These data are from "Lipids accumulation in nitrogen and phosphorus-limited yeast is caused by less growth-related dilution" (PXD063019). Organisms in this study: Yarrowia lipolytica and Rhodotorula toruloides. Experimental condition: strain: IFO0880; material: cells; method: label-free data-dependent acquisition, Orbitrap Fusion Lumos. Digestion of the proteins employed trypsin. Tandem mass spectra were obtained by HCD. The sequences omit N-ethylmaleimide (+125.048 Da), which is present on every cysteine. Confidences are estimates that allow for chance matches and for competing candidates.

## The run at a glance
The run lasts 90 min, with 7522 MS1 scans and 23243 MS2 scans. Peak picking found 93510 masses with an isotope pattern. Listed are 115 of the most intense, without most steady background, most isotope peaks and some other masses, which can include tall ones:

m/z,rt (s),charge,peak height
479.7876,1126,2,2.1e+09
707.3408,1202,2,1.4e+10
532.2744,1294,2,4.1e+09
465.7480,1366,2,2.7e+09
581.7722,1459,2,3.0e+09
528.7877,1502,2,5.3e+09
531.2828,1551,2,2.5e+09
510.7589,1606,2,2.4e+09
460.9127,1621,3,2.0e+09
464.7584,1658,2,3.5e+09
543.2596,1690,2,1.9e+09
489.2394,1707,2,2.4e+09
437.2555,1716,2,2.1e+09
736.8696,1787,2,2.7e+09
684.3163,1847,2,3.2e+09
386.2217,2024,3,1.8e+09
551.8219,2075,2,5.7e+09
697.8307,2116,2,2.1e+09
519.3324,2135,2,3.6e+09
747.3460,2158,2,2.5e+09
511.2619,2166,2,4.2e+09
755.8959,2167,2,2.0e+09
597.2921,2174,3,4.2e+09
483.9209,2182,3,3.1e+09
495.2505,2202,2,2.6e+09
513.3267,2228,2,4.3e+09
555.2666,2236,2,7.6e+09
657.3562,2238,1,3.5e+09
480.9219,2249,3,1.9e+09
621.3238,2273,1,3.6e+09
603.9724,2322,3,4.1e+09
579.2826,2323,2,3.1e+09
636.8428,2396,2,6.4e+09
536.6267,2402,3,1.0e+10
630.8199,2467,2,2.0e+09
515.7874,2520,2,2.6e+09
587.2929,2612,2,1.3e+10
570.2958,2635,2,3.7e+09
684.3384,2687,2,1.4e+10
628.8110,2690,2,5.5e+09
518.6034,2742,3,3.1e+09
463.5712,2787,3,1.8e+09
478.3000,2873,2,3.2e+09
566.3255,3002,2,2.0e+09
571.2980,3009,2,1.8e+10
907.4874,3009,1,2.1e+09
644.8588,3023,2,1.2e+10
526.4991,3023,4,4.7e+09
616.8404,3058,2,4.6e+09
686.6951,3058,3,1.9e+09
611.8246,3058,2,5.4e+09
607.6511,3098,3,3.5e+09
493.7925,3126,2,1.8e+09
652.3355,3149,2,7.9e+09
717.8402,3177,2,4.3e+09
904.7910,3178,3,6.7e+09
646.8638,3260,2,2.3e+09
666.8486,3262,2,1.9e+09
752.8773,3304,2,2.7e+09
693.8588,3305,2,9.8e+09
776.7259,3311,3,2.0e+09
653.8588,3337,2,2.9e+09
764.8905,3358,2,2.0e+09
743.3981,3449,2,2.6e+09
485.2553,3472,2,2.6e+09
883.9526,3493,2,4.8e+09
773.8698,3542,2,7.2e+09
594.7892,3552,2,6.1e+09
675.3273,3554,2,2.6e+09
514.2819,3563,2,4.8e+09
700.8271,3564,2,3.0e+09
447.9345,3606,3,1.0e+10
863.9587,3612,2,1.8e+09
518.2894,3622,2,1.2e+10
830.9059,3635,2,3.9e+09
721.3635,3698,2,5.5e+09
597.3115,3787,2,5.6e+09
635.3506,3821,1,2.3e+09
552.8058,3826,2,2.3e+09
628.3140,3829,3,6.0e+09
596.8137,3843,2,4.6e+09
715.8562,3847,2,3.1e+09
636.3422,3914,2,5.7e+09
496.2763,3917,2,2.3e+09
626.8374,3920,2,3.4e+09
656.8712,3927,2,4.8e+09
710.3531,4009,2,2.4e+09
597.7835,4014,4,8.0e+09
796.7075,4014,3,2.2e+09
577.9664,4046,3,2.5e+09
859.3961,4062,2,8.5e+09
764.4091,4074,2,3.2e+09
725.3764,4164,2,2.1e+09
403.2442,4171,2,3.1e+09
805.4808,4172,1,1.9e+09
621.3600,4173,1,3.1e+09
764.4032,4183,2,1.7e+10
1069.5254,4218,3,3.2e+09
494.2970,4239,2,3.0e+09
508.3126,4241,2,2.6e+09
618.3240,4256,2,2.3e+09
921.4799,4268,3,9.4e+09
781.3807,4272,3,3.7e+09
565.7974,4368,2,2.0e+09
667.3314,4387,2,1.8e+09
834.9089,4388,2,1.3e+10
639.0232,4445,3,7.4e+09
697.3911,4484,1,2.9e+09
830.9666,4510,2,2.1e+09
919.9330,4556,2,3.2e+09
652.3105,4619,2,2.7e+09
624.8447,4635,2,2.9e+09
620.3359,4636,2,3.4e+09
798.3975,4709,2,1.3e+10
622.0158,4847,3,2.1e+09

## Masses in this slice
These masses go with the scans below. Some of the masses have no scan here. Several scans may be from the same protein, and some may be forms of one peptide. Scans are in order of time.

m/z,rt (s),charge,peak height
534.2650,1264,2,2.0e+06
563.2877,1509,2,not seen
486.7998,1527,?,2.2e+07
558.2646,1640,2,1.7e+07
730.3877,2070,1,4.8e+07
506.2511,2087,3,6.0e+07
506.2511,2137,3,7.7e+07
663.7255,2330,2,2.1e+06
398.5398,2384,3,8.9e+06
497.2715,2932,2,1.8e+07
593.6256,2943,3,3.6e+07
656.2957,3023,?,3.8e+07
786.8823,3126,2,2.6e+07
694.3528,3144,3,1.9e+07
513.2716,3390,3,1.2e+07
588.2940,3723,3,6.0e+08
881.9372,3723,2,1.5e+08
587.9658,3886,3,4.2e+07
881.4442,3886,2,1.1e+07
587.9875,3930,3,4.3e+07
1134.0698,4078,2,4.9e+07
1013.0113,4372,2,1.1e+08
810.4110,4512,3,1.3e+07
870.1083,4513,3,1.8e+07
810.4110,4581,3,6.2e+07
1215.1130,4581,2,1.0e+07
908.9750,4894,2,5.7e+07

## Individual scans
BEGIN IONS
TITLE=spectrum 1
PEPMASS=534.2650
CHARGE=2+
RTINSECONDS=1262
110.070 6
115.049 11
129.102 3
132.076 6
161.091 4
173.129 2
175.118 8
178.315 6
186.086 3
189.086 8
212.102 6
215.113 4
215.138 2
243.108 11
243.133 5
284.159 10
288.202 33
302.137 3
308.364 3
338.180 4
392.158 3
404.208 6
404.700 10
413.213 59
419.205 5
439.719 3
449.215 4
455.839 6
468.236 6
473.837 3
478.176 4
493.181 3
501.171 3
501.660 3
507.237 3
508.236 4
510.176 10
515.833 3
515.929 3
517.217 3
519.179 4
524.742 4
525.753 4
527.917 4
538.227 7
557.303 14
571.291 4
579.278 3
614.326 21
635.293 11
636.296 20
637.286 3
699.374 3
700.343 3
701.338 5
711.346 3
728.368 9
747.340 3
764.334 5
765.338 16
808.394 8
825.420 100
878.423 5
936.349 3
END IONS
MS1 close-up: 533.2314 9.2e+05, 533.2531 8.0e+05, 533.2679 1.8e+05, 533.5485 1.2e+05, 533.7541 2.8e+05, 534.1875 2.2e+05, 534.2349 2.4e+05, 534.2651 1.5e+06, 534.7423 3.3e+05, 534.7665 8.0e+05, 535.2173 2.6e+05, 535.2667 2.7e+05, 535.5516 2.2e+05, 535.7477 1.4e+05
What it could be: {"GGQPNGPGDIR": "98%"}
From: Rho-GAP domain-containing protein (FGENESH: predicted gene_2.329, A0A0K3C6L9)
Marked peaks:
175.12 → y1 +R
288.20 → y2 +I
557.30 → y5 +PGD
614.33 → y6 +G
728.37 → y7 +N
825.42 → y8 +P
413.21 → y8++
115.05 → b2 +GG
243.11 → b3 +Q
711.35 → y7-NH3
808.39 → y8-NH3
404.21 → y8-H2O++
404.70 → y8-NH3++
468.24 → y9-H2O++
215.11 → a3
525.75 → p-NH3++
186.09 → int(GQ)
212.10 → int(PN)
538.23 → int(PNGPGD)

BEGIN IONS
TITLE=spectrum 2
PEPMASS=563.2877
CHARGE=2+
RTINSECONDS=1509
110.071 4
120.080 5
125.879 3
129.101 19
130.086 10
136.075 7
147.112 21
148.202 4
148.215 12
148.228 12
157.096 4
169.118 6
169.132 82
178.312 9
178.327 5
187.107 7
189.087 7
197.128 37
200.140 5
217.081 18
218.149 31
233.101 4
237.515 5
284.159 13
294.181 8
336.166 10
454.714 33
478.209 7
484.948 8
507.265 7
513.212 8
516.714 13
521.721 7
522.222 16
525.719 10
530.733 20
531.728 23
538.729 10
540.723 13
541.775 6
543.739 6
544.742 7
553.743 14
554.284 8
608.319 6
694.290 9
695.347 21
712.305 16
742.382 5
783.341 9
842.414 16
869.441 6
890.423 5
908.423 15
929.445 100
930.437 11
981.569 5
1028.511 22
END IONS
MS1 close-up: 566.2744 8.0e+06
What it could be: unassigned

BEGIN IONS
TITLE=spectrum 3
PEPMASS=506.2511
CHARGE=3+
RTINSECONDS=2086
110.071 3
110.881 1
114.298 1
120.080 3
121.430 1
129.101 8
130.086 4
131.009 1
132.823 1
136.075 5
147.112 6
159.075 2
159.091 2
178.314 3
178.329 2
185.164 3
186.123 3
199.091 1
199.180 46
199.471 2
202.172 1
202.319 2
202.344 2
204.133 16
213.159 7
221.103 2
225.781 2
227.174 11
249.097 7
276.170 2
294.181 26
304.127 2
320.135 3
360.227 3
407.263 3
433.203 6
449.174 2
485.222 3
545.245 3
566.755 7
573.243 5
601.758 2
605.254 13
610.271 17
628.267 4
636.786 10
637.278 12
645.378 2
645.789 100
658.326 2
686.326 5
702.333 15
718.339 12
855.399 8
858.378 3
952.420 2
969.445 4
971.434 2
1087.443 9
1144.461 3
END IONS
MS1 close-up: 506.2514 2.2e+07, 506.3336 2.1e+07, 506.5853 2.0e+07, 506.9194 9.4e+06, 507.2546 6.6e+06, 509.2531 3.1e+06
What it could be: {"LIASYNHLGN(deam)NDGK": "95%"}
From: Inositol-3-phosphate synthase (FGENESH: predicted gene_12.62, A0A0K3CS79)
Marked peaks:
147.11 → y1 +K
204.13 → y2 +G
433.20 → y4 +ND
605.25 → y6 +GN(deam)
718.34 → y7 +L
855.40 → y8 +H
969.45 → y9 +N
485.22 → y9++
566.76 → y10++ +Y
610.27 → y11++ +S
645.79 → y12++ +A
702.33 → y13++ +I
227.17 → b2 +LI
129.10 → y1-H2O
130.09 → y1-NH3
186.12 → y2-H2O
952.42 → y9-NH3
601.76 → y11-NH3++
636.79 → y12-H2O++
637.28 → y12-NH3++
199.18 → a2
159.08 → int(AS)
110.07 → H immonium
136.08 → Y immonium

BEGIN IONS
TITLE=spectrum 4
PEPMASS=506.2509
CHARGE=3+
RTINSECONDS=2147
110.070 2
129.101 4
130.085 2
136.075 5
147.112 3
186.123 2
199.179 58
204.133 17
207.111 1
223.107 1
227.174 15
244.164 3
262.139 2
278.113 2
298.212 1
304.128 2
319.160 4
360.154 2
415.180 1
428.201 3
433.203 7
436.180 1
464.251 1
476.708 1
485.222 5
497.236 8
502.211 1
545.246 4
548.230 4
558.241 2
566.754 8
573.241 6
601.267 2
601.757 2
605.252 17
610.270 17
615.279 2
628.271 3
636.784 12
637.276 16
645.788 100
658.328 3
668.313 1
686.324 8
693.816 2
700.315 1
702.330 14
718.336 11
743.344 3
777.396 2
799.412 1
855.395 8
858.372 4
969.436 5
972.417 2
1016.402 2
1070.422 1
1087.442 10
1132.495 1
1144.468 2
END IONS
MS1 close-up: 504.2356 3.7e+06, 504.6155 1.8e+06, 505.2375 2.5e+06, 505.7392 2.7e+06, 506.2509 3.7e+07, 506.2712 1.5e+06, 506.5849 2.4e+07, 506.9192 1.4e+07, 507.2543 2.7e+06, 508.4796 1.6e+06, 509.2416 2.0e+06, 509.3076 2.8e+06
The same precursor as scan 3. Shared peaks include that scan's y7, y8, y9, y9++, y10++, y11++, y12++ and y13++.
What it could be: {"LIASYNHLGN(deam)NDGK": "95%", "LIASYNHLGNN(deam)DGK": "5%"}
From: Inositol-3-phosphate synthase (FGENESH: predicted gene_12.62, A0A0K3CS79)
Marked peaks for the leading candidate:
147.11 → y1 +K
204.13 → y2 +G
319.16 → y3 +D
433.20 → y4 +N
548.23 → y5 +N(deam)
605.25 → y6 +G
718.34 → y7 +L
855.40 → y8 +H
428.20 → y8++
969.44 → y9 +N
485.22 → y9++
1132.50 → y10 +Y
566.75 → y10++
610.27 → y11++ +S
645.79 → y12++ +A
702.33 → y13++ +I
227.17 → b2 +LI
298.21 → b3 +A
799.41 → b7
129.10 → y1-H2O
130.09 → y1-NH3
186.12 → y2-H2O
476.71 → y9-NH3++
558.24 → y10-NH3++
601.27 → y11-H2O++
601.76 → y11-NH3++
636.78 → y12-H2O++
637.28 → y12-NH3++
693.82 → y13-NH3++
199.18 → a2
278.11 → int(YN)
436.18 → int(ASYN)
110.07 → H immonium
136.08 → Y immonium

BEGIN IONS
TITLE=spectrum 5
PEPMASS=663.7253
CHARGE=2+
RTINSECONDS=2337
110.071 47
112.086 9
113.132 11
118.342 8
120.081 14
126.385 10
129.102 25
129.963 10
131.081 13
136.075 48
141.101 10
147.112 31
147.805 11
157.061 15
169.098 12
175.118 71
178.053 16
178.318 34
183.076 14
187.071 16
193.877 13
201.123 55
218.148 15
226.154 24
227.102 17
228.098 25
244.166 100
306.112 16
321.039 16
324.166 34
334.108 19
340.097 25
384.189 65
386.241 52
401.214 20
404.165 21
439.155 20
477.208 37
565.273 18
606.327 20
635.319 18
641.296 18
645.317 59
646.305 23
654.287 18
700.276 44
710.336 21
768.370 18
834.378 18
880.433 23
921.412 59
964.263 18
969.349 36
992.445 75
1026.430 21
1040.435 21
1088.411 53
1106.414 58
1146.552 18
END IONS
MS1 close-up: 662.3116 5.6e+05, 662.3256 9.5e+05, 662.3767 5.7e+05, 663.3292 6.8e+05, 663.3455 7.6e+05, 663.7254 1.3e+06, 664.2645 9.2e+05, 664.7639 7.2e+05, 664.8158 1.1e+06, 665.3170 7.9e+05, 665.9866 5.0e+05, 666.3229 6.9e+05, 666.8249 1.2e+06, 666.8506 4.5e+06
What it could be: no peptide assigned

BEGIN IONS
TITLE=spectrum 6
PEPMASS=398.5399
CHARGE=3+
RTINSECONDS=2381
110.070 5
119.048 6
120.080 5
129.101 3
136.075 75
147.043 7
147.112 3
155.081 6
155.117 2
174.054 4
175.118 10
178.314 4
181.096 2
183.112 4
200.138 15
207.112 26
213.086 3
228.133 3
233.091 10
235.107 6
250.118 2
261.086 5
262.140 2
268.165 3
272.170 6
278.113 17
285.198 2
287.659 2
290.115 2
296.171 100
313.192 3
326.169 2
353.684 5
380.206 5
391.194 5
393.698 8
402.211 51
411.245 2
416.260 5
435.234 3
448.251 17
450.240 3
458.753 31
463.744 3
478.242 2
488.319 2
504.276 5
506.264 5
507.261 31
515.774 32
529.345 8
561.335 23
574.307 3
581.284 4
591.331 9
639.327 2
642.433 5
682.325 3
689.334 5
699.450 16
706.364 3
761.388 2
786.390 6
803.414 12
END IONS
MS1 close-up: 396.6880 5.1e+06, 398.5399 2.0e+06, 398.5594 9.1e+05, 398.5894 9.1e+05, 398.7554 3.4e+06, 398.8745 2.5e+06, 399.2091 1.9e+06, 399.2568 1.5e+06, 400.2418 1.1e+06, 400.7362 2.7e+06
What it could be: {"YNLPDYRPR": "99%"}
From: Phospholipid-transporting ATPase (RHTO0S_14e04478g, A0A061BC33)
Marked peaks:
175.12 → y1 +R
272.17 → y2 +P
591.33 → y4 +YR
296.17 → y4++
706.36 → y5 +D
353.68 → y5++
803.41 → y6 +P
402.21 → y6++
458.75 → y7++ +L
515.77 → y8++ +N
278.11 → b2 +YN
391.19 → b3 +L
411.25 → y3-NH3
574.31 → y4-NH3
287.66 → y4-NH3++
689.33 → y5-NH3
786.39 → y6-NH3
393.70 → y6-NH3++
450.24 → y7-NH3++
507.26 → y8-NH3++
261.09 → b2-NH3
250.12 → a2
200.14 → int(NL-CO)
213.09 → int(PD)
228.13 → int(NL)
326.17 → int(LPD)
136.08 → Y immonium

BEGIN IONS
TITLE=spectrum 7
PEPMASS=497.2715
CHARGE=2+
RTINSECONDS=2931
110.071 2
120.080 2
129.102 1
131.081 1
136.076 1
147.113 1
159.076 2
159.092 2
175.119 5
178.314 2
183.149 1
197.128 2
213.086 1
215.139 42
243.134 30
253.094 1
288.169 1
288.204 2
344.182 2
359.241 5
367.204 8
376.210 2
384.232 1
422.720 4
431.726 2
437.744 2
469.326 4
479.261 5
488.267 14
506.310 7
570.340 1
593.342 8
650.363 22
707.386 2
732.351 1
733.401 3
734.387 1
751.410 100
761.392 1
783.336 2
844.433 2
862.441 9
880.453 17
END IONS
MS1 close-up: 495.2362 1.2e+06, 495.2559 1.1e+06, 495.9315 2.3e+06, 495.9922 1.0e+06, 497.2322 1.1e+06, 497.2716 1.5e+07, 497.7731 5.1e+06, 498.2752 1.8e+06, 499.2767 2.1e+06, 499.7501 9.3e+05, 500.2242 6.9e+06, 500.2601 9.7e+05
What it could be: {"LETGSFALR": "99%"}
From: Vacuolar protein sorting-associated protein (AAT19DRAFT_12350, A0A2T0AFZ5)
Marked peaks:
175.12 → y1 +R
288.20 → y2 +L
359.24 → y3 +A
506.31 → y4 +F
593.34 → y5 +S
650.36 → y6 +G
751.41 → y7 +T
376.21 → y7++
880.45 → y8 +E
243.13 → b2 +LE
344.18 → b3 +T
288.17 → y5-H2O++
733.40 → y7-H2O
734.39 → y7-NH3
367.20 → y7-H2O++
862.44 → y8-H2O
431.73 → y8-H2O++
215.14 → a2
488.27 → p-H2O++
131.08 → int(TG-CO)
159.08 → int(TG)
120.08 → F immonium

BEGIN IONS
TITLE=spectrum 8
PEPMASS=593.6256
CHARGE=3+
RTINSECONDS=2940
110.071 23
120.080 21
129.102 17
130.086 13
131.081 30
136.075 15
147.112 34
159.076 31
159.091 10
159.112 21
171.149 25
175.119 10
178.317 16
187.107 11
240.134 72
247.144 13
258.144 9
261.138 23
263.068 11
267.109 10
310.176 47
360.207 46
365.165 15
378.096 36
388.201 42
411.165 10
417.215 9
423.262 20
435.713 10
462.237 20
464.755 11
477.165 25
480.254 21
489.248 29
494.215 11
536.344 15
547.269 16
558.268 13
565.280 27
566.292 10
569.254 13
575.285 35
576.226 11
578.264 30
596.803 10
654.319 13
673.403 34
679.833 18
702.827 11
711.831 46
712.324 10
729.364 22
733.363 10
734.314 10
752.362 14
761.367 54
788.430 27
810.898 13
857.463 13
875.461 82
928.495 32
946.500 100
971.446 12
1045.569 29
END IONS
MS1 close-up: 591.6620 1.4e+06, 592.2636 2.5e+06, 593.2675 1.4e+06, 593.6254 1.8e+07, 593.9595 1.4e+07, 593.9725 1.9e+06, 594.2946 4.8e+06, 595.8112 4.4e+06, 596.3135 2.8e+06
What it could be: {"ASVVDDM(ox)VASN(deam)HLLYK": "99%"}
From: Inositol-3-phosphate synthase (FGENESH: predicted gene_12.62, A0A0K3CS79)
Marked peaks:
147.11 → y1 +K
310.18 → y2 +Y
423.26 → y3 +L
536.34 → y4 +L
673.40 → y5 +H
788.43 → y6 +N(deam)
875.46 → y7 +S
946.50 → y8 +A
1045.57 → y9 +V
596.80 → y10++ +M(ox)
654.32 → y11++ +D
711.83 → y12++ +D
761.37 → y13++ +V
810.90 → y14++ +V
159.08 → b2 +AS
258.14 → b3 +V
129.10 → y1-H2O
130.09 → y1-NH3
928.50 → y8-H2O
679.83 → y12-CH4SO++
702.83 → y12-H2O++
729.36 → y13-CH4SO++
752.36 → y13-H2O++
240.13 → b3-H2O
569.25 → b6-H2O
131.08 → a2
159.11 → int(SV-CO)
187.11 → int(SV)
263.07 → int(DM(ox))
378.10 → int(DDM(ox))
477.17 → int(VDDM(ox))
110.07 → H immonium
136.08 → Y immonium

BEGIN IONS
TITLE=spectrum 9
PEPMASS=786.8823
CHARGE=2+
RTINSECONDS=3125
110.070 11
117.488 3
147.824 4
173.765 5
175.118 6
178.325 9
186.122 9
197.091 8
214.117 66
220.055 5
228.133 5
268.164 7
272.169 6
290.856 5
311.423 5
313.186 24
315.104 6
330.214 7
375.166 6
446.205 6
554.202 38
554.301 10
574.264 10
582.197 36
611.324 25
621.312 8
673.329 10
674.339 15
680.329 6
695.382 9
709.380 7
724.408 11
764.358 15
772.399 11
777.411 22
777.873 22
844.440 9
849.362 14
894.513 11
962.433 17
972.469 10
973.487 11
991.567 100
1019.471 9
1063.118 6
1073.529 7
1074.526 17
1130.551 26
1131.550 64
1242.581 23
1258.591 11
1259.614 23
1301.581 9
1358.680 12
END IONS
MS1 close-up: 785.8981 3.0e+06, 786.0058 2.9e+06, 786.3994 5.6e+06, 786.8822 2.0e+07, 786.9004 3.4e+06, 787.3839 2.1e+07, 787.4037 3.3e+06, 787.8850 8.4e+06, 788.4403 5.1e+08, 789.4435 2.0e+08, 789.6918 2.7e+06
What it could be: {"CTDHPGLLGPNAPR": "99%"}
From: BY PROTMAP: gi|472584707|gb|EMS22293.1| Zn(2)-C7 fungal-type transcription factor [Rhodosporidium toruloides NP11] (FGENESH: predicted gene_5.451, A0A0K3CEU7)
Marked peaks:
175.12 → y1 +R
272.17 → y2 +P
554.30 → y5 +PNA
611.32 → y6 +G
724.41 → y7 +L
894.51 → y9 +GL
991.57 → y10 +P
582.20 → b4
849.36 → b7 +PGL
962.43 → b8 +L
1019.47 → b9 +G
1301.58 → b12 +PNA
554.20 → a4
777.87 → p-H2O++
268.16 → int(PGL)
110.07 → H immonium
Apparently also in the isolation window: VNVQGTEAVVQACK [z=2] - b2 214.12, b3 313.19, y2 375.17, y3 446.21, y4 574.26, y5 673.33, y6 772.40, y9 1073.53, y10 1130.55

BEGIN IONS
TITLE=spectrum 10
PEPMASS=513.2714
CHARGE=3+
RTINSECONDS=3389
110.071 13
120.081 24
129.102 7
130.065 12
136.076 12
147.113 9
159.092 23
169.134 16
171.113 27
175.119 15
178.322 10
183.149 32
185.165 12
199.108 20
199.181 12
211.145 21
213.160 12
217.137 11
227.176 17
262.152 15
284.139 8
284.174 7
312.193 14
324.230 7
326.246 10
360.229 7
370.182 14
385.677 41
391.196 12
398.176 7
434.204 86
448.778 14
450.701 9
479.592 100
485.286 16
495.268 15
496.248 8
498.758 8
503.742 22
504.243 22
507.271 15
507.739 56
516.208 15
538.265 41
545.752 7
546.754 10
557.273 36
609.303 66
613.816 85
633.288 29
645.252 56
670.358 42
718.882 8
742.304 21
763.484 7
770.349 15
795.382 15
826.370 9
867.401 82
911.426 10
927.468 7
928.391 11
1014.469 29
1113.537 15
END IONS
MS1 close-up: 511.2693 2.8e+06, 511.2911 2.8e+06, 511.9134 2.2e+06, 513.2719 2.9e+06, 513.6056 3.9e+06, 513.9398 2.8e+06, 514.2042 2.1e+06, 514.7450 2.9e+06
What it could be: {"TPILVFPHEEAER": "99%"}
From: Vacuolar protein sorting-associated protein (AAT19DRAFT_12350, A0A2T0AFZ5)
Marked peaks:
175.12 → y1 +R
504.24 → y4 +EAE
633.29 → y5 +E
770.35 → y6 +H
385.68 → y6++
867.40 → y7 +P
434.20 → y7++
1014.47 → y8 +F
507.74 → y8++
1113.54 → y9 +V
557.27 → y9++
613.82 → y10++ +L
670.36 → y11++ +I
718.88 → y12++ +P
479.59 → y12+++
199.11 → b2 +TP
312.19 → b3 +I
171.11 → a2
507.27 → p-H2O+++
183.15 → int(PI-CO)
185.17 → int(LV-CO)
199.18 → int(IL-CO)
211.15 → int(PI)
213.16 → int(LV)
227.18 → int(IL)
324.23 → int(PIL)
326.25 → int(ILV)
360.23 → int(LVF)
110.07 → H immonium
120.08 → F immonium

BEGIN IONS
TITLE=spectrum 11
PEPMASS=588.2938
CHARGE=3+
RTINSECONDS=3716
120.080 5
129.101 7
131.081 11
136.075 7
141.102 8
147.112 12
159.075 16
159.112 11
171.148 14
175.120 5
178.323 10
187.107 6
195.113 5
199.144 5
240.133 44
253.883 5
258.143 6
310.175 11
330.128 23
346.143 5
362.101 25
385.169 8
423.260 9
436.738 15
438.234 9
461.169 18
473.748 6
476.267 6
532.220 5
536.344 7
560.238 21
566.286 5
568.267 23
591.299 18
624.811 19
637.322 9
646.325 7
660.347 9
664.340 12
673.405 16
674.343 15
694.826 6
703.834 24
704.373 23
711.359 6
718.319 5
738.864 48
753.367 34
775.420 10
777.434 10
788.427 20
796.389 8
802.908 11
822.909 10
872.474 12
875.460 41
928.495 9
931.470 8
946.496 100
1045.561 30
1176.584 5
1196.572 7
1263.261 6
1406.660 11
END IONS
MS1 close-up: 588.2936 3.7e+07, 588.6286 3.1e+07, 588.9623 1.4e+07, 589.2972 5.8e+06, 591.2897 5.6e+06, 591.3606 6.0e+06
Against scan 8, the neutral mass is about 16.00 Da lighter. Recurring here: that scan's y2, y3, y4, y5, y6, y7, y8 and y9. Moved by the same mass, divided by the ion's charge: scan 8's y11++ to 646.33, y12++ to 703.83, y13++ to 753.37, y14++ to 802.91.
What it could be: {"ASVVDDMVASN(deam)HLLYK": "99%"}
From: Inositol-3-phosphate synthase (FGENESH: predicted gene_12.62, A0A0K3CS79)
Marked peaks:
147.11 → y1 +K
310.18 → y2 +Y
423.26 → y3 +L
536.34 → y4 +L
673.41 → y5 +H
788.43 → y6 +N(deam)
875.46 → y7 +S
438.23 → y7++
946.50 → y8 +A
473.75 → y8++
1045.56 → y9 +V
646.33 → y11++ +DM
1406.66 → y12 +D
703.83 → y12++
753.37 → y13++ +V
802.91 → y14++ +V
159.08 → b2 +AS
258.14 → b3 +V
129.10 → y1-H2O
928.50 → y8-H2O
637.32 → y11-H2O++
694.83 → y12-H2O++
240.13 → b3-H2O
131.08 → a2
159.11 → int(SV-CO)
171.15 → int(VV-CO)
187.11 → int(SV)
199.14 → int(VV)
330.13 → int(VDD)
346.14 → int(DMV)
362.10 → int(DDM)
461.17 → int(VDDM)
136.08 → Y immonium

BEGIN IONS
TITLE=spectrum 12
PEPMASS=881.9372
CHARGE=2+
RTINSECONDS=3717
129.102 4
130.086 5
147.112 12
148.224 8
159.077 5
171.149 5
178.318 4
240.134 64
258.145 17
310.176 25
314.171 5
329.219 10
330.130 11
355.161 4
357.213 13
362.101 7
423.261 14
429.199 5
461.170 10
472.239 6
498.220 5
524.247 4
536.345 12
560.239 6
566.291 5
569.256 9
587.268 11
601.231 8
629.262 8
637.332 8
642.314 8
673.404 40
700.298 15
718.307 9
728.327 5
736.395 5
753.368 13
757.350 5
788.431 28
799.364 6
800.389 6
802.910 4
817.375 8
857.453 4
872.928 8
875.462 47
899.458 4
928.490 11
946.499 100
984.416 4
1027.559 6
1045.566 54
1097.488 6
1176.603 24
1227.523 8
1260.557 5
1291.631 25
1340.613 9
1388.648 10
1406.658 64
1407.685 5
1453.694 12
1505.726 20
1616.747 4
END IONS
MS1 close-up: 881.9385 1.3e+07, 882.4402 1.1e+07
The same neutral mass as scan 11, at another charge and at about the same time. The peaks in common include scan 11's y5, y6, y7, y8, y9, y12, y13++ and y14++.
What it could be: {"ASVVDDMVASN(deam)HLLYK": "99%"}
From: Inositol-3-phosphate synthase (FGENESH: predicted gene_12.62, A0A0K3CS79)
Marked peaks:
147.11 → y1 +K
310.18 → y2 +Y
423.26 → y3 +L
536.35 → y4 +L
673.40 → y5 +H
788.43 → y6 +N(deam)
875.46 → y7 +S
946.50 → y8 +A
1045.57 → y9 +V
1176.60 → y10 +M
1291.63 → y11 +D
1406.66 → y12 +D
1505.73 → y13 +V
753.37 → y13++
802.91 → y14++ +V
159.08 → b2 +AS
258.15 → b3 +V
357.21 → b4 +V
472.24 → b5 +D
587.27 → b6 +D
718.31 → b7 +M
817.38 → b8 +V
1227.52 → b12
1340.61 → b13 +L
1453.69 → b14 +L
1616.75 → b15 +Y
129.10 → y1-H2O
130.09 → y1-NH3
857.45 → y7-H2O
928.49 → y8-H2O
1027.56 → y9-H2O
1388.65 → y12-H2O
240.13 → b3-H2O
569.26 → b6-H2O
700.30 → b7-H2O
799.36 → b8-H2O
329.22 → a4
872.93 → p-H2O++
314.17 → int(VVD)
330.13 → int(VDD)
362.10 → int(DDM)
429.20 → int(VVDD)
461.17 → int(VDDM)

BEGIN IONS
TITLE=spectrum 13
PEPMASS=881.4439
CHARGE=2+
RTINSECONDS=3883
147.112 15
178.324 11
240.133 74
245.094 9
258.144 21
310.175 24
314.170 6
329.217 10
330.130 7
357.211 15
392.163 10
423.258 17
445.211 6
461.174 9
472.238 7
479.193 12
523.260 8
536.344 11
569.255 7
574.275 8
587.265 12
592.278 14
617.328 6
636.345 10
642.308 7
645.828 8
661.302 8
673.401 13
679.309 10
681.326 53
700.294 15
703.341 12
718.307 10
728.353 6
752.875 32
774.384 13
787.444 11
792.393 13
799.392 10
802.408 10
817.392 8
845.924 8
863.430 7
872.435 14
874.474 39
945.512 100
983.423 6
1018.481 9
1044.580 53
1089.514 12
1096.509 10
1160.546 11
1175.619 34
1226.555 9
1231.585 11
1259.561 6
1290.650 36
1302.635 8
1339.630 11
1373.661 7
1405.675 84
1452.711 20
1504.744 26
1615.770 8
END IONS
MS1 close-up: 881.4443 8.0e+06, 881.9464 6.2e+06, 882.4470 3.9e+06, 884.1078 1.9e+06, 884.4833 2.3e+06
Compared with scan 11, this peptide measures about 0.99 Da lighter. Shared peaks include scan 11's b3, y1, y2, y3, y4 and y5. Moved by the same mass, divided by the ion's charge: scan 11's y6 to 787.44, y7 to 874.47, y8 to 945.51, y9 to 1044.58, y11++ to 645.83.
What it could be: {"ASVVDDMVASNHLLYK": "99%"}
From: Inositol-3-phosphate synthase (FGENESH: predicted gene_12.62, A0A0K3CS79)
Marked peaks:
147.11 → y1 +K
310.18 → y2 +Y
423.26 → y3 +L
536.34 → y4 +L
673.40 → y5 +H
787.44 → y6 +N
874.47 → y7 +S
945.51 → y8 +A
1044.58 → y9 +V
1175.62 → y10 +M
1290.65 → y11 +D
645.83 → y11++
1405.68 → y12 +D
703.34 → y12++
1504.74 → y13 +V
752.88 → y13++
802.41 → y14++ +V
845.92 → y15++ +S
258.14 → b3 +ASV
357.21 → b4 +V
472.24 → b5 +D
587.27 → b6 +D
718.31 → b7 +M
1339.63 → b13
1452.71 → b14 +L
1615.77 → b15 +Y
240.13 → b3-H2O
569.26 → b6-H2O
700.29 → b7-H2O
799.39 → b15-H2O++
329.22 → a4
872.44 → p-H2O++
314.17 → int(VVD)
330.13 → int(VDD)

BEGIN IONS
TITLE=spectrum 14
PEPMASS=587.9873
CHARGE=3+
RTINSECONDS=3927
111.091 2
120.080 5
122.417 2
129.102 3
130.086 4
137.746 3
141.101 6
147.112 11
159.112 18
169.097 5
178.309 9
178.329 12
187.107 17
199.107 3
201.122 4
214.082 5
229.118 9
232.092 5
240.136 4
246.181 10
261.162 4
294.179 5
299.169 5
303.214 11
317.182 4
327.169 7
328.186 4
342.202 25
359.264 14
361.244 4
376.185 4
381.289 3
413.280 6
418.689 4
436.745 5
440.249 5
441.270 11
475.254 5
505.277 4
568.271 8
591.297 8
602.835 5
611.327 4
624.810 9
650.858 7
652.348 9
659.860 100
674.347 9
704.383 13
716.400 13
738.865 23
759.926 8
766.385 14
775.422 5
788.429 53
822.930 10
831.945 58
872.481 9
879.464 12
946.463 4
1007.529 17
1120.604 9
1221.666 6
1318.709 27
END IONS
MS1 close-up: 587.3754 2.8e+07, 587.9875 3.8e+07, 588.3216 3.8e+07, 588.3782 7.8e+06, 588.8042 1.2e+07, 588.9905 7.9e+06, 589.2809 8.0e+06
What it could be: {"VSGSLPTLQLNFSDRK": "99%"}
From: Vacuolar protein sorting-associated protein (AAT19DRAFT_12350, A0A2T0AFZ5)
Marked peaks:
147.11 → y1 +K
303.21 → y2 +R
505.28 → y4 +SD
652.35 → y5 +F
766.39 → y6 +N
879.46 → y7 +L
1007.53 → y8 +Q
1120.60 → y9 +L
1221.67 → y10 +T
611.33 → y10++
1318.71 → y11 +P
659.86 → y11++
716.40 → y12++ +L
759.93 → y13++ +S
788.43 → y14++ +G
831.95 → y15++ +S
187.11 → b2 +VS
129.10 → y1-H2O
130.09 → y1-NH3
650.86 → y11-H2O++
822.93 → y15-H2O++
169.10 → b2-H2O
159.11 → a2
199.11 → int(PT)
201.12 → int(SL)
214.08 → int(SGS-H2O)
232.09 → int(SGS)
440.25 → int(PTLQ)
120.08 → F immonium

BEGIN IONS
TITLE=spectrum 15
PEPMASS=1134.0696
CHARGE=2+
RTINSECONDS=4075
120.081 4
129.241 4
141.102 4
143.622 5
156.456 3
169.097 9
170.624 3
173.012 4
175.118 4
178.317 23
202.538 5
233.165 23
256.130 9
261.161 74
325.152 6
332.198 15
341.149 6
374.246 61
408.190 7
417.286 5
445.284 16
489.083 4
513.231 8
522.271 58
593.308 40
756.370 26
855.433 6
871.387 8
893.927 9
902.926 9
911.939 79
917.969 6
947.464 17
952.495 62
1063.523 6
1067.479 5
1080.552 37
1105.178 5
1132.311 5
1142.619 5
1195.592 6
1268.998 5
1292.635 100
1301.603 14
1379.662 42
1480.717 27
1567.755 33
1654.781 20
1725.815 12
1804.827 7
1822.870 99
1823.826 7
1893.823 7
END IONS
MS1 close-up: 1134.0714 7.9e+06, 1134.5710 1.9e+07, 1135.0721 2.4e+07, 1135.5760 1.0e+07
What it could be: {"LFLAPASSTSPDQPVYAPSYR": "99%"}
From: Rho-GAP domain-containing protein (FGENESH: predicted gene_2.329, A0A0K3C6L9)
Marked peaks:
175.12 → y1 +R
522.27 → y4 +PSY
593.31 → y5 +A
756.37 → y6 +Y
855.43 → y7 +V
952.50 → y8 +P
1080.55 → y9 +Q
1195.59 → y10 +D
1292.64 → y11 +P
1379.66 → y12 +S
1480.72 → y13 +T
1567.76 → y14 +S
1654.78 → y15 +S
1725.82 → y16 +A
1822.87 → y17 +P
911.94 → y17++
947.46 → y18++ +A
261.16 → b2 +LF
374.25 → b3 +L
445.28 → b4 +A
408.19 → y3-NH3
1063.52 → y9-NH3
902.93 → y17-H2O++
233.17 → a2
417.29 → a4
141.10 → int(AP-CO)
169.10 → int(AP)
256.13 → int(PAS)
332.20 → int(FLA)
341.15 → int(PDQ)
120.08 → F immonium

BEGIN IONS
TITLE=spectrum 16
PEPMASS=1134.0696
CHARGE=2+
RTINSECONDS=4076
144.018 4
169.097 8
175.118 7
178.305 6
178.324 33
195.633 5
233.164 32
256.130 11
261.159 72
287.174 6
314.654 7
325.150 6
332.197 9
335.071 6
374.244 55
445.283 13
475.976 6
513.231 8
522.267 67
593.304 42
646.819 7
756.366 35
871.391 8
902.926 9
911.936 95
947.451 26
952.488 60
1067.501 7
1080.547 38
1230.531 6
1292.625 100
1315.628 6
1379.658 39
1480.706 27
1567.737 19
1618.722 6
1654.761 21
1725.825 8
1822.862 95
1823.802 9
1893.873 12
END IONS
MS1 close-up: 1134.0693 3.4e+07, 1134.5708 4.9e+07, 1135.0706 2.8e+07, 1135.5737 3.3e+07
The same precursor as scan 15 and at about the same time. Shared peaks include scan 15's y11, y12, y13, y14, y15, y17, y17++ and y18++.
What it could be: {"LFLAPASSTSPDQPVYAPSYR": "99%"}
From: Rho-GAP domain-containing protein (FGENESH: predicted gene_2.329, A0A0K3C6L9)
Marked peaks:
175.12 → y1 +R
522.27 → y4 +PSY
593.30 → y5 +A
756.37 → y6 +Y
952.49 → y8 +PV
1080.55 → y9 +Q
1292.63 → y11 +PD
646.82 → y11++
1379.66 → y12 +S
1480.71 → y13 +T
1567.74 → y14 +S
1654.76 → y15 +S
1822.86 → y17 +PA
911.94 → y17++
947.45 → y18++ +A
261.16 → b2 +LF
374.24 → b3 +L
445.28 → b4 +A
902.93 → y17-H2O++
233.16 → a2
169.10 → int(AP)
256.13 → int(PAS)
332.20 → int(FLA)

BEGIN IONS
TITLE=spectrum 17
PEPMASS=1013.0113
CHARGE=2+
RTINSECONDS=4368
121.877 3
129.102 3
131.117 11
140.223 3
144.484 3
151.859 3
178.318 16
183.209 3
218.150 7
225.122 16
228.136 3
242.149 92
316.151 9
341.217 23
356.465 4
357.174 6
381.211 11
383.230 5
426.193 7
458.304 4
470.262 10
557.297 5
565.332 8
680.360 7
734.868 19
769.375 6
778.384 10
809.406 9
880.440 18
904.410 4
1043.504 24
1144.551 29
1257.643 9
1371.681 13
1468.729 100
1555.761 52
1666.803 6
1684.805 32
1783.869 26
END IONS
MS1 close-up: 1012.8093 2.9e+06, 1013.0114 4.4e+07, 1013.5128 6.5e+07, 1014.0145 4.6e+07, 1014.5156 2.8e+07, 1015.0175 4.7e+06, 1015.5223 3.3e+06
What it could be: {"IQVESPNLTYAEDALYAK": "99%"}
From: Inositol-3-phosphate synthase (FGENESH: predicted gene_12.62, A0A0K3CS79)
Marked peaks:
218.15 → y2 +AK
381.21 → y3 +Y
565.33 → y5 +AL
680.36 → y6 +D
809.41 → y7 +E
880.44 → y8 +A
1043.50 → y9 +Y
1144.55 → y10 +T
1257.64 → y11 +L
1371.68 → y12 +N
1468.73 → y13 +P
734.87 → y13++
1555.76 → y14 +S
778.38 → y14++
1684.81 → y15 +E
1783.87 → y16 +V
242.15 → b2 +IQ
341.22 → b3 +V
470.26 → b4 +E
557.30 → b5 +S
129.10 → y1-H2O
769.38 → y14-H2O++
1666.80 → y15-H2O
225.12 → b2-NH3
228.14 → int(QV)
316.15 → int(VES)
357.17 → int(QVE)

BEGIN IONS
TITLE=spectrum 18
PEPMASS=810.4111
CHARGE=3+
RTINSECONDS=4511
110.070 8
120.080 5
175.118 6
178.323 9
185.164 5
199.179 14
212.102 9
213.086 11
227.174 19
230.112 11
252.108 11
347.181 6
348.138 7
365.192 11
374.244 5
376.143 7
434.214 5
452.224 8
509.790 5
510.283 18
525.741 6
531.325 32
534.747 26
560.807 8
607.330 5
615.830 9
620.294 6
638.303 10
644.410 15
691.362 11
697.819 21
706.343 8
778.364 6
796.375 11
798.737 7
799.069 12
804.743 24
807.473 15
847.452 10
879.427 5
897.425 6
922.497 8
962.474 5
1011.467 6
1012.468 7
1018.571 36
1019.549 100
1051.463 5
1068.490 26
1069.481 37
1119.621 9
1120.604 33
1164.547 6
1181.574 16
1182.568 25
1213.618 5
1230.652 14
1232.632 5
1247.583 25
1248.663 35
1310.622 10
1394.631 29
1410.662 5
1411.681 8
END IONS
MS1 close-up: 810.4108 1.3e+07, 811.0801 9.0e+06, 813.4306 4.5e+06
What it could be: {"HNISWGTTNGIQTPN(deam)YIGSLVR": "90%", "HNISWGTTNGIQ(deam)TPNYIGSLVR": "5%"}
From: Inositol-3-phosphate synthase (FGENESH: predicted gene_12.62, A0A0K3CS79)
Marked peaks for the leading candidate:
175.12 → y1 +R
531.33 → y5
644.41 → y6 +I
807.47 → y7 +Y
922.50 → y8 +N(deam)
1019.55 → y9 +P
510.28 → y9++
1120.60 → y10 +T
560.81 → y10++
1248.66 → y11 +Q
252.11 → b2 +HN
365.19 → b3 +I
452.22 → b4 +S
638.30 → b5 +W
796.38 → b7 +GT
897.43 → b8 +T
1011.47 → b9 +N
1068.49 → b10 +G
534.75 → b10++
1181.57 → b11 +I
1410.66 → b13 +QT
1230.65 → y11-H2O
615.83 → y11-H2O++
347.18 → b3-H2O
434.21 → b4-H2O
620.29 → b5-H2O
778.36 → b7-H2O
879.43 → b8-H2O
1051.46 → b10-NH3
525.74 → b10-H2O++
1164.55 → b11-NH3
804.74 → p-NH3+++
212.10 → int(QT-H2O)
213.09 → int(PN(deam))
230.11 → int(QT)
110.07 → H immonium
1012.47 → b9 iso1

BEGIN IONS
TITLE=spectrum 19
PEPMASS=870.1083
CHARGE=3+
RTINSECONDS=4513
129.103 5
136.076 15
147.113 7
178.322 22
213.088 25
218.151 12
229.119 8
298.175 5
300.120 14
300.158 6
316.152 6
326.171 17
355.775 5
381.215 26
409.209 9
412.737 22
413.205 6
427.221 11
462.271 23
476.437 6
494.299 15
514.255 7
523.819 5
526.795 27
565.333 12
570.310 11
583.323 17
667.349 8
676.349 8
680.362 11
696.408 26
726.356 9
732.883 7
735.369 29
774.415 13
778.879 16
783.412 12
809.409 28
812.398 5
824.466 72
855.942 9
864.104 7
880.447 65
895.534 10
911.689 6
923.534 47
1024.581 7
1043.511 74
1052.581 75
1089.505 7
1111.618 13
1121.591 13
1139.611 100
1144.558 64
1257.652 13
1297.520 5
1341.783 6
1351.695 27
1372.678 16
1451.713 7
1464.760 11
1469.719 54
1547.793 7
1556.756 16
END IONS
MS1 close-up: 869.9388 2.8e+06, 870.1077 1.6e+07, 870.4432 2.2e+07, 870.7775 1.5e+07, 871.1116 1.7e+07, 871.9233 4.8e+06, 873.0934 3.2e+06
Against scan 17, the neutral mass is about 583.30 Da heavier. Recurring here: scan 17's y3, y5, y6, y7, y8, y9, y10 and y11.
What it could be: {"RPLESIQVESPN(deam)LTYAEDALYAK": "98%"}
From: Inositol-3-phosphate synthase (FGENESH: predicted gene_12.62, A0A0K3CS79)
Marked peaks:
147.11 → y1 +K
218.15 → y2 +A
381.22 → y3 +Y
494.30 → y4 +L
565.33 → y5 +A
680.36 → y6 +D
809.41 → y7 +E
880.45 → y8 +A
1043.51 → y9 +Y
1144.56 → y10 +T
1257.65 → y11 +L
1372.68 → y12 +N(deam)
1469.72 → y13 +P
735.37 → y13++
1556.76 → y14 +S
778.88 → y14++
583.32 → b5
696.41 → b6 +I
824.47 → b7 +Q
412.74 → b7++
923.53 → b8 +V
462.27 → b8++
1052.58 → b9 +E
526.80 → b9++
1139.61 → b10 +S
570.31 → b10++
1351.70 → b12 +PN(deam)
676.35 → b12++
732.88 → b13++ +L
783.41 → b14++ +T
129.10 → y1-H2O
1451.71 → y13-H2O
726.36 → y13-H2O++
1121.59 → b10-H2O
667.35 → b12-H2O++
774.42 → b14-H2O++
855.94 → b15-H2O++
895.53 → a8
1024.58 → a9
1111.62 → a10
864.10 → p-H2O+++
213.09 → int(PN(deam))
229.12 → int(VE)
300.12 → int(SPN(deam))
300.16 → int(DAL)
316.15 → int(VES)
326.17 → int(PN(deam)L)
413.21 → int(VESP)
427.22 → int(PLES)
136.08 → Y immonium

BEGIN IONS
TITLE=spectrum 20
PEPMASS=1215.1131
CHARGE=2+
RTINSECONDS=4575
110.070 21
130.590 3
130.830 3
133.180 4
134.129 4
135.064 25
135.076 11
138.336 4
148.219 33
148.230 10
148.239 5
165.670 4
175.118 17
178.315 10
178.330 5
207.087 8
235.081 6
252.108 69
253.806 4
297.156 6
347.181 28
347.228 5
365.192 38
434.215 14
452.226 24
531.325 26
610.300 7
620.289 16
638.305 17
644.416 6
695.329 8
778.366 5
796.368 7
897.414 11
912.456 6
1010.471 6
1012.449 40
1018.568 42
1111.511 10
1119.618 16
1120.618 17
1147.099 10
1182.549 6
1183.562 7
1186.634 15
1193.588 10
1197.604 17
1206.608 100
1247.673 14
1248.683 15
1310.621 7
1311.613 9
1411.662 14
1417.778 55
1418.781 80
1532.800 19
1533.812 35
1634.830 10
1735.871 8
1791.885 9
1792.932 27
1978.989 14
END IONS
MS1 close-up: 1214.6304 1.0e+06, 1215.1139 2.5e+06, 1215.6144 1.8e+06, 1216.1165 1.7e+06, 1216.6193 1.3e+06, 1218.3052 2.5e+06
The same neutral mass as scan 18, at another charge. A modification may sit on another residue here, which would move the fragments between the two sites. Shared peaks include scan 18's b3, b4, b5, b7, b8, y1, y5 and y6.
What it could be: {"HNISWGTTN(deam)GIQTPNYIGSLVR": "99%"}
From: Inositol-3-phosphate synthase (FGENESH: predicted gene_12.62, A0A0K3CS79)
Marked peaks:
175.12 → y1 +R
531.33 → y5
644.42 → y6 +I
1018.57 → y9 +PNY
1119.62 → y10 +T
1247.67 → y11 +Q
1417.78 → y13 +GI
1532.80 → y14 +N(deam)
252.11 → b2 +HN
365.19 → b3 +I
452.23 → b4 +S
638.31 → b5 +W
695.33 → b6 +G
796.37 → b7 +T
897.41 → b8 +T
1012.45 → b9 +N(deam)
1182.55 → b11 +GI
1310.62 → b12 +Q
1411.66 → b13 +T
235.08 → b2-NH3
347.18 → b3-H2O
434.22 → b4-H2O
620.29 → b5-H2O
778.37 → b7-H2O
1206.61 → p-NH3++
110.07 → H immonium
1120.62 → y10 iso1
1183.56 → b11 iso1
1248.68 → y11 iso1
1311.61 → b12 iso1
1418.78 → y13 iso1
1533.81 → y14 iso1

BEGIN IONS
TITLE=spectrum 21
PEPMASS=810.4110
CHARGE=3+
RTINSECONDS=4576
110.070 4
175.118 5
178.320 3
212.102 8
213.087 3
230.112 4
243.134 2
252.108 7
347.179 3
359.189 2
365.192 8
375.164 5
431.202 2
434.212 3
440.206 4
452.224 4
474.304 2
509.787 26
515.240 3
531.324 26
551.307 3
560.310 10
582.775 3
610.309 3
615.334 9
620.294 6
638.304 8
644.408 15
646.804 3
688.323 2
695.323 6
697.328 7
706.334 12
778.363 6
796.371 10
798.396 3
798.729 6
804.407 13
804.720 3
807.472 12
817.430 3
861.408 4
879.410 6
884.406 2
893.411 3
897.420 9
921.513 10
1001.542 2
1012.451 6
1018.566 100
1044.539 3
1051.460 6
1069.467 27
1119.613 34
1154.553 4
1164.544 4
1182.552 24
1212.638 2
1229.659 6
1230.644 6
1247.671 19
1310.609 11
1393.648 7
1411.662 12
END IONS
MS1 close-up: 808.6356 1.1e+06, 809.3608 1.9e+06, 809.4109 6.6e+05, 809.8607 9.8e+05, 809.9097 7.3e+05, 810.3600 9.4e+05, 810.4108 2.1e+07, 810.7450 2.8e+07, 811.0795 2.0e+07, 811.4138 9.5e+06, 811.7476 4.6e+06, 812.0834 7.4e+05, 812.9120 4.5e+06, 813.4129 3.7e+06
Same precursor as scan 18. A modification may sit on another residue here, which would move the fragments between the two sites. Recurring here: that scan's b4, b5, b7, b8, y1, y5, y6 and y7.
What it could be: {"HNISWGTTN(deam)GIQTPNYIGSLVR": "99%"}
From: Inositol-3-phosphate synthase (FGENESH: predicted gene_12.62, A0A0K3CS79)
Marked peaks:
175.12 → y1 +R
474.30 → y4 +SLV
531.32 → y5 +G
644.41 → y6 +I
807.47 → y7 +Y
921.51 → y8 +N
1018.57 → y9 +P
509.79 → y9++
1119.61 → y10 +T
560.31 → y10++
1247.67 → y11 +Q
817.43 → y15++
252.11 → b2 +HN
365.19 → b3 +I
452.22 → b4 +S
638.30 → b5 +W
695.32 → b6 +G
796.37 → b7 +T
897.42 → b8 +T
1012.45 → b9 +N(deam)
1069.47 → b10 +G
1182.55 → b11 +I
1310.61 → b12 +Q
1411.66 → b13 +T
706.33 → b13++
893.41 → b16++ +PNY
1001.54 → y9-NH3
551.31 → y10-H2O++
1229.66 → y11-H2O
1230.64 → y11-NH3
615.33 → y11-H2O++
347.18 → b3-H2O
434.21 → b4-H2O
620.29 → b5-H2O
778.36 → b7-H2O
879.41 → b8-H2O
440.21 → b8-H2O++
1051.46 → b10-H2O
1164.54 → b11-H2O
582.78 → b11-H2O++
646.80 → b12-H2O++
1393.65 → b13-H2O
697.33 → b13-H2O++
884.41 → b16-H2O++
610.31 → a5
1154.55 → a11
804.41 → p-H2O+++
212.10 → int(PN)
230.11 → int(QT)
375.16 → int(PNY)
110.07 → H immonium

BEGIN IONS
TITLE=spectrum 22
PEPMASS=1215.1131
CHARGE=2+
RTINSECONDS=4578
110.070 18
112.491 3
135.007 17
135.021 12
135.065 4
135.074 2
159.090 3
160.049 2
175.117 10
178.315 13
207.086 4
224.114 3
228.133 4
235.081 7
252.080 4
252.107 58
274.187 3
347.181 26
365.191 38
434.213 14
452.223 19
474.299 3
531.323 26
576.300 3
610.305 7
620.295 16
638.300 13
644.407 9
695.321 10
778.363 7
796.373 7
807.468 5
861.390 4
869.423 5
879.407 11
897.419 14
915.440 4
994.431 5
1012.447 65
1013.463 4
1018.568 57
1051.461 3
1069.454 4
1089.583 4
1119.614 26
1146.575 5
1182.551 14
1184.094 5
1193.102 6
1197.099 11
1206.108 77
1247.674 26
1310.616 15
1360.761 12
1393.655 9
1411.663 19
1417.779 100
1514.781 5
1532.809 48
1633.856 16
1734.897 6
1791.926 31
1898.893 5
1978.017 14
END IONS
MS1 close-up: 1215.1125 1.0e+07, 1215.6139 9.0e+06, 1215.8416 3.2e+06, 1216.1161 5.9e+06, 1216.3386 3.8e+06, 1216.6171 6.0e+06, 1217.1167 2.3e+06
The same precursor as scan 20 and at about the same time. The peaks in common include that scan's y1, y5, y6, y9, y10, y11, y13 and y14.
What it could be: {"HNISWGTTN(deam)GIQTPNYIGSLVR": "99%"}
From: Inositol-3-phosphate synthase (FGENESH: predicted gene_12.62, A0A0K3CS79)
Marked peaks:
175.12 → y1 +R
274.19 → y2 +V
474.30 → y4 +SL
531.32 → y5 +G
644.41 → y6 +I
807.47 → y7 +Y
1018.57 → y9 +PN
1119.61 → y10 +T
1247.67 → y11 +Q
1360.76 → y12 +I
1417.78 → y13 +G
1532.81 → y14 +N(deam)
1633.86 → y15 +T
1734.90 → y16 +T
1791.93 → y17 +G
1978.02 → y18 +W
1089.58 → y20++ +IS
1146.58 → y21++ +N
252.11 → b2 +HN
365.19 → b3 +I
452.22 → b4 +S
638.30 → b5 +W
695.32 → b6 +G
796.37 → b7 +T
897.42 → b8 +T
1012.45 → b9 +N(deam)
1069.45 → b10 +G
1182.55 → b11 +I
1310.62 → b12 +Q
1411.66 → b13 +T
1898.89 → b17
1514.78 → y14-H2O
235.08 → b2-NH3
347.18 → b3-H2O
434.21 → b4-H2O
620.30 → b5-H2O
778.36 → b7-H2O
879.41 → b8-H2O
994.43 → b9-H2O
1051.46 → b10-H2O
1393.66 → b13-H2O
1013.46 → b19-NH3++
224.11 → a2
610.31 → a5
869.42 → a8
1206.11 → p-H2O++
228.13 → int(NI)
110.07 → H immonium
159.09 → W immonium

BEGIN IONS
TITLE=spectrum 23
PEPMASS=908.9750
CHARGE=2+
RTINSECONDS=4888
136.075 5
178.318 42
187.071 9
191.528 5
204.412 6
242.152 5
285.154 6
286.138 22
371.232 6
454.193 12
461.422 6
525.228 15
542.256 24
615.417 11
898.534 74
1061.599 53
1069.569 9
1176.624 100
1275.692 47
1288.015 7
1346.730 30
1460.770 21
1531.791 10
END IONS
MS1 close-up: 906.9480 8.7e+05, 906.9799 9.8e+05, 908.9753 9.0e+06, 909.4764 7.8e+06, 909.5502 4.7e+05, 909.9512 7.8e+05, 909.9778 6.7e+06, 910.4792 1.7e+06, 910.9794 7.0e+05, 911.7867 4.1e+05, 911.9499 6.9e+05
What it could be: {"DAVANAVDYPADTLLLR": "99%"}
From: Vacuolar protein sorting-associated protein (AAT19DRAFT_12350, A0A2T0AFZ5)
Marked peaks:
615.42 → y5
898.53 → y8 +PAD
1061.60 → y9 +Y
1176.62 → y10 +D
1275.69 → y11 +V
1346.73 → y12 +A
1460.77 → y13 +N
187.07 → b2 +DA
286.14 → b3 +V
542.26 → b6 +ANA
454.19 → b5-NH3
525.23 → b6-NH3
285.15 → int(VAN)
136.08 → Y immonium

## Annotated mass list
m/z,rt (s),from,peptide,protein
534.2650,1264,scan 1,GGQPNGPGDIR,Rho-GAP domain-containing protein (A0A0K3C6L9)
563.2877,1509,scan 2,unassigned,-
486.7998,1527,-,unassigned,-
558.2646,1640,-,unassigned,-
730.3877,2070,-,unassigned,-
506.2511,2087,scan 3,LIASYNHLGN(deam)NDGK,Inositol-3-phosphate synthase (A0A0K3CS79)
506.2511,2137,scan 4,LIASYNHLGN(deam)NDGK (site uncertain),Inositol-3-phosphate synthase (A0A0K3CS79)
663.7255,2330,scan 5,unassigned,-
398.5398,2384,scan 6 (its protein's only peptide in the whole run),YNLPDYRPR,Phospholipid-transporting ATPase (A0A061BC33) (rests on one peptide)
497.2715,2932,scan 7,LETGSFALR,Vacuolar protein sorting-associated protein (A0A2T0AFZ5)
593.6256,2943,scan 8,ASVVDDM(ox)VASN(deam)HLLYK,Inositol-3-phosphate synthase (A0A0K3CS79)
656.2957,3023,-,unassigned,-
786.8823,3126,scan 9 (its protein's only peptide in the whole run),CTDHPGLLGPNAPR,BY PROTMAP: gi|472584707|gb|EMS22293.1| Zn(2)-C7 fungal-type transcription factor [Rhodosporidium toruloides NP11] (A0A0K3CEU7) (rests on one peptide)
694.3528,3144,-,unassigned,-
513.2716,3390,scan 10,TPILVFPHEEAER,Vacuolar protein sorting-associated protein (A0A2T0AFZ5)
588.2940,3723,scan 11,ASVVDDMVASN(deam)HLLYK,Inositol-3-phosphate synthase (A0A0K3CS79)
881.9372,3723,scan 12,ASVVDDMVASN(deam)HLLYK,Inositol-3-phosphate synthase (A0A0K3CS79)
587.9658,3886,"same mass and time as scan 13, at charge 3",ASVVDDMVASNHLLYK,Inositol-3-phosphate synthase (A0A0K3CS79)
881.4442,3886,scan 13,ASVVDDMVASNHLLYK,Inositol-3-phosphate synthase (A0A0K3CS79)
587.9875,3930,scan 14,VSGSLPTLQLNFSDRK,Vacuolar protein sorting-associated protein (A0A2T0AFZ5)
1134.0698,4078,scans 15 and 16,LFLAPASSTSPDQPVYAPSYR,Rho-GAP domain-containing protein (A0A0K3C6L9)
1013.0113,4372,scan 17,IQVESPNLTYAEDALYAK,Inositol-3-phosphate synthase (A0A0K3CS79)
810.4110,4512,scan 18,HNISWGTTNGIQTPN(deam)YIGSLVR (site uncertain),Inositol-3-phosphate synthase (A0A0K3CS79)
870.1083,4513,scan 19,RPLESIQVESPN(deam)LTYAEDALYAK,Inositol-3-phosphate synthase (A0A0K3CS79)
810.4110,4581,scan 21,HNISWGTTN(deam)GIQTPNYIGSLVR,Inositol-3-phosphate synthase (A0A0K3CS79)
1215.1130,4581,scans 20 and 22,HNISWGTTN(deam)GIQTPNYIGSLVR,Inositol-3-phosphate synthase (A0A0K3CS79)
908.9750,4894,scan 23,DAVANAVDYPADTLLLR,Vacuolar protein sorting-associated protein (A0A2T0AFZ5)

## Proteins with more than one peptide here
- Scans 1, 15 and 16: 2 peptides of Rho-GAP domain-containing protein (FGENESH: predicted gene_2.329, A0A0K3C6L9). These scans cover residues 370-390 and 996-1006 of its 1026 residues.
- Scans 3, 4, 8, 11, 12, 13, 17, 18, 19, 20, 21 and 22: 5 peptides of Inositol-3-phosphate synthase (FGENESH: predicted gene_12.62, A0A0K3CS79). These scans cover residues 54-76, 140-161, 387-400 and 416-431 of its 588 residues.
- Scans 7, 10, 14 and 23: 4 peptides of Vacuolar protein sorting-associated protein (AAT19DRAFT_12350, A0A2T0AFZ5). These scans cover residues 476-492, 497-505, 841-856 and 1281-1293 of its 3211 residues.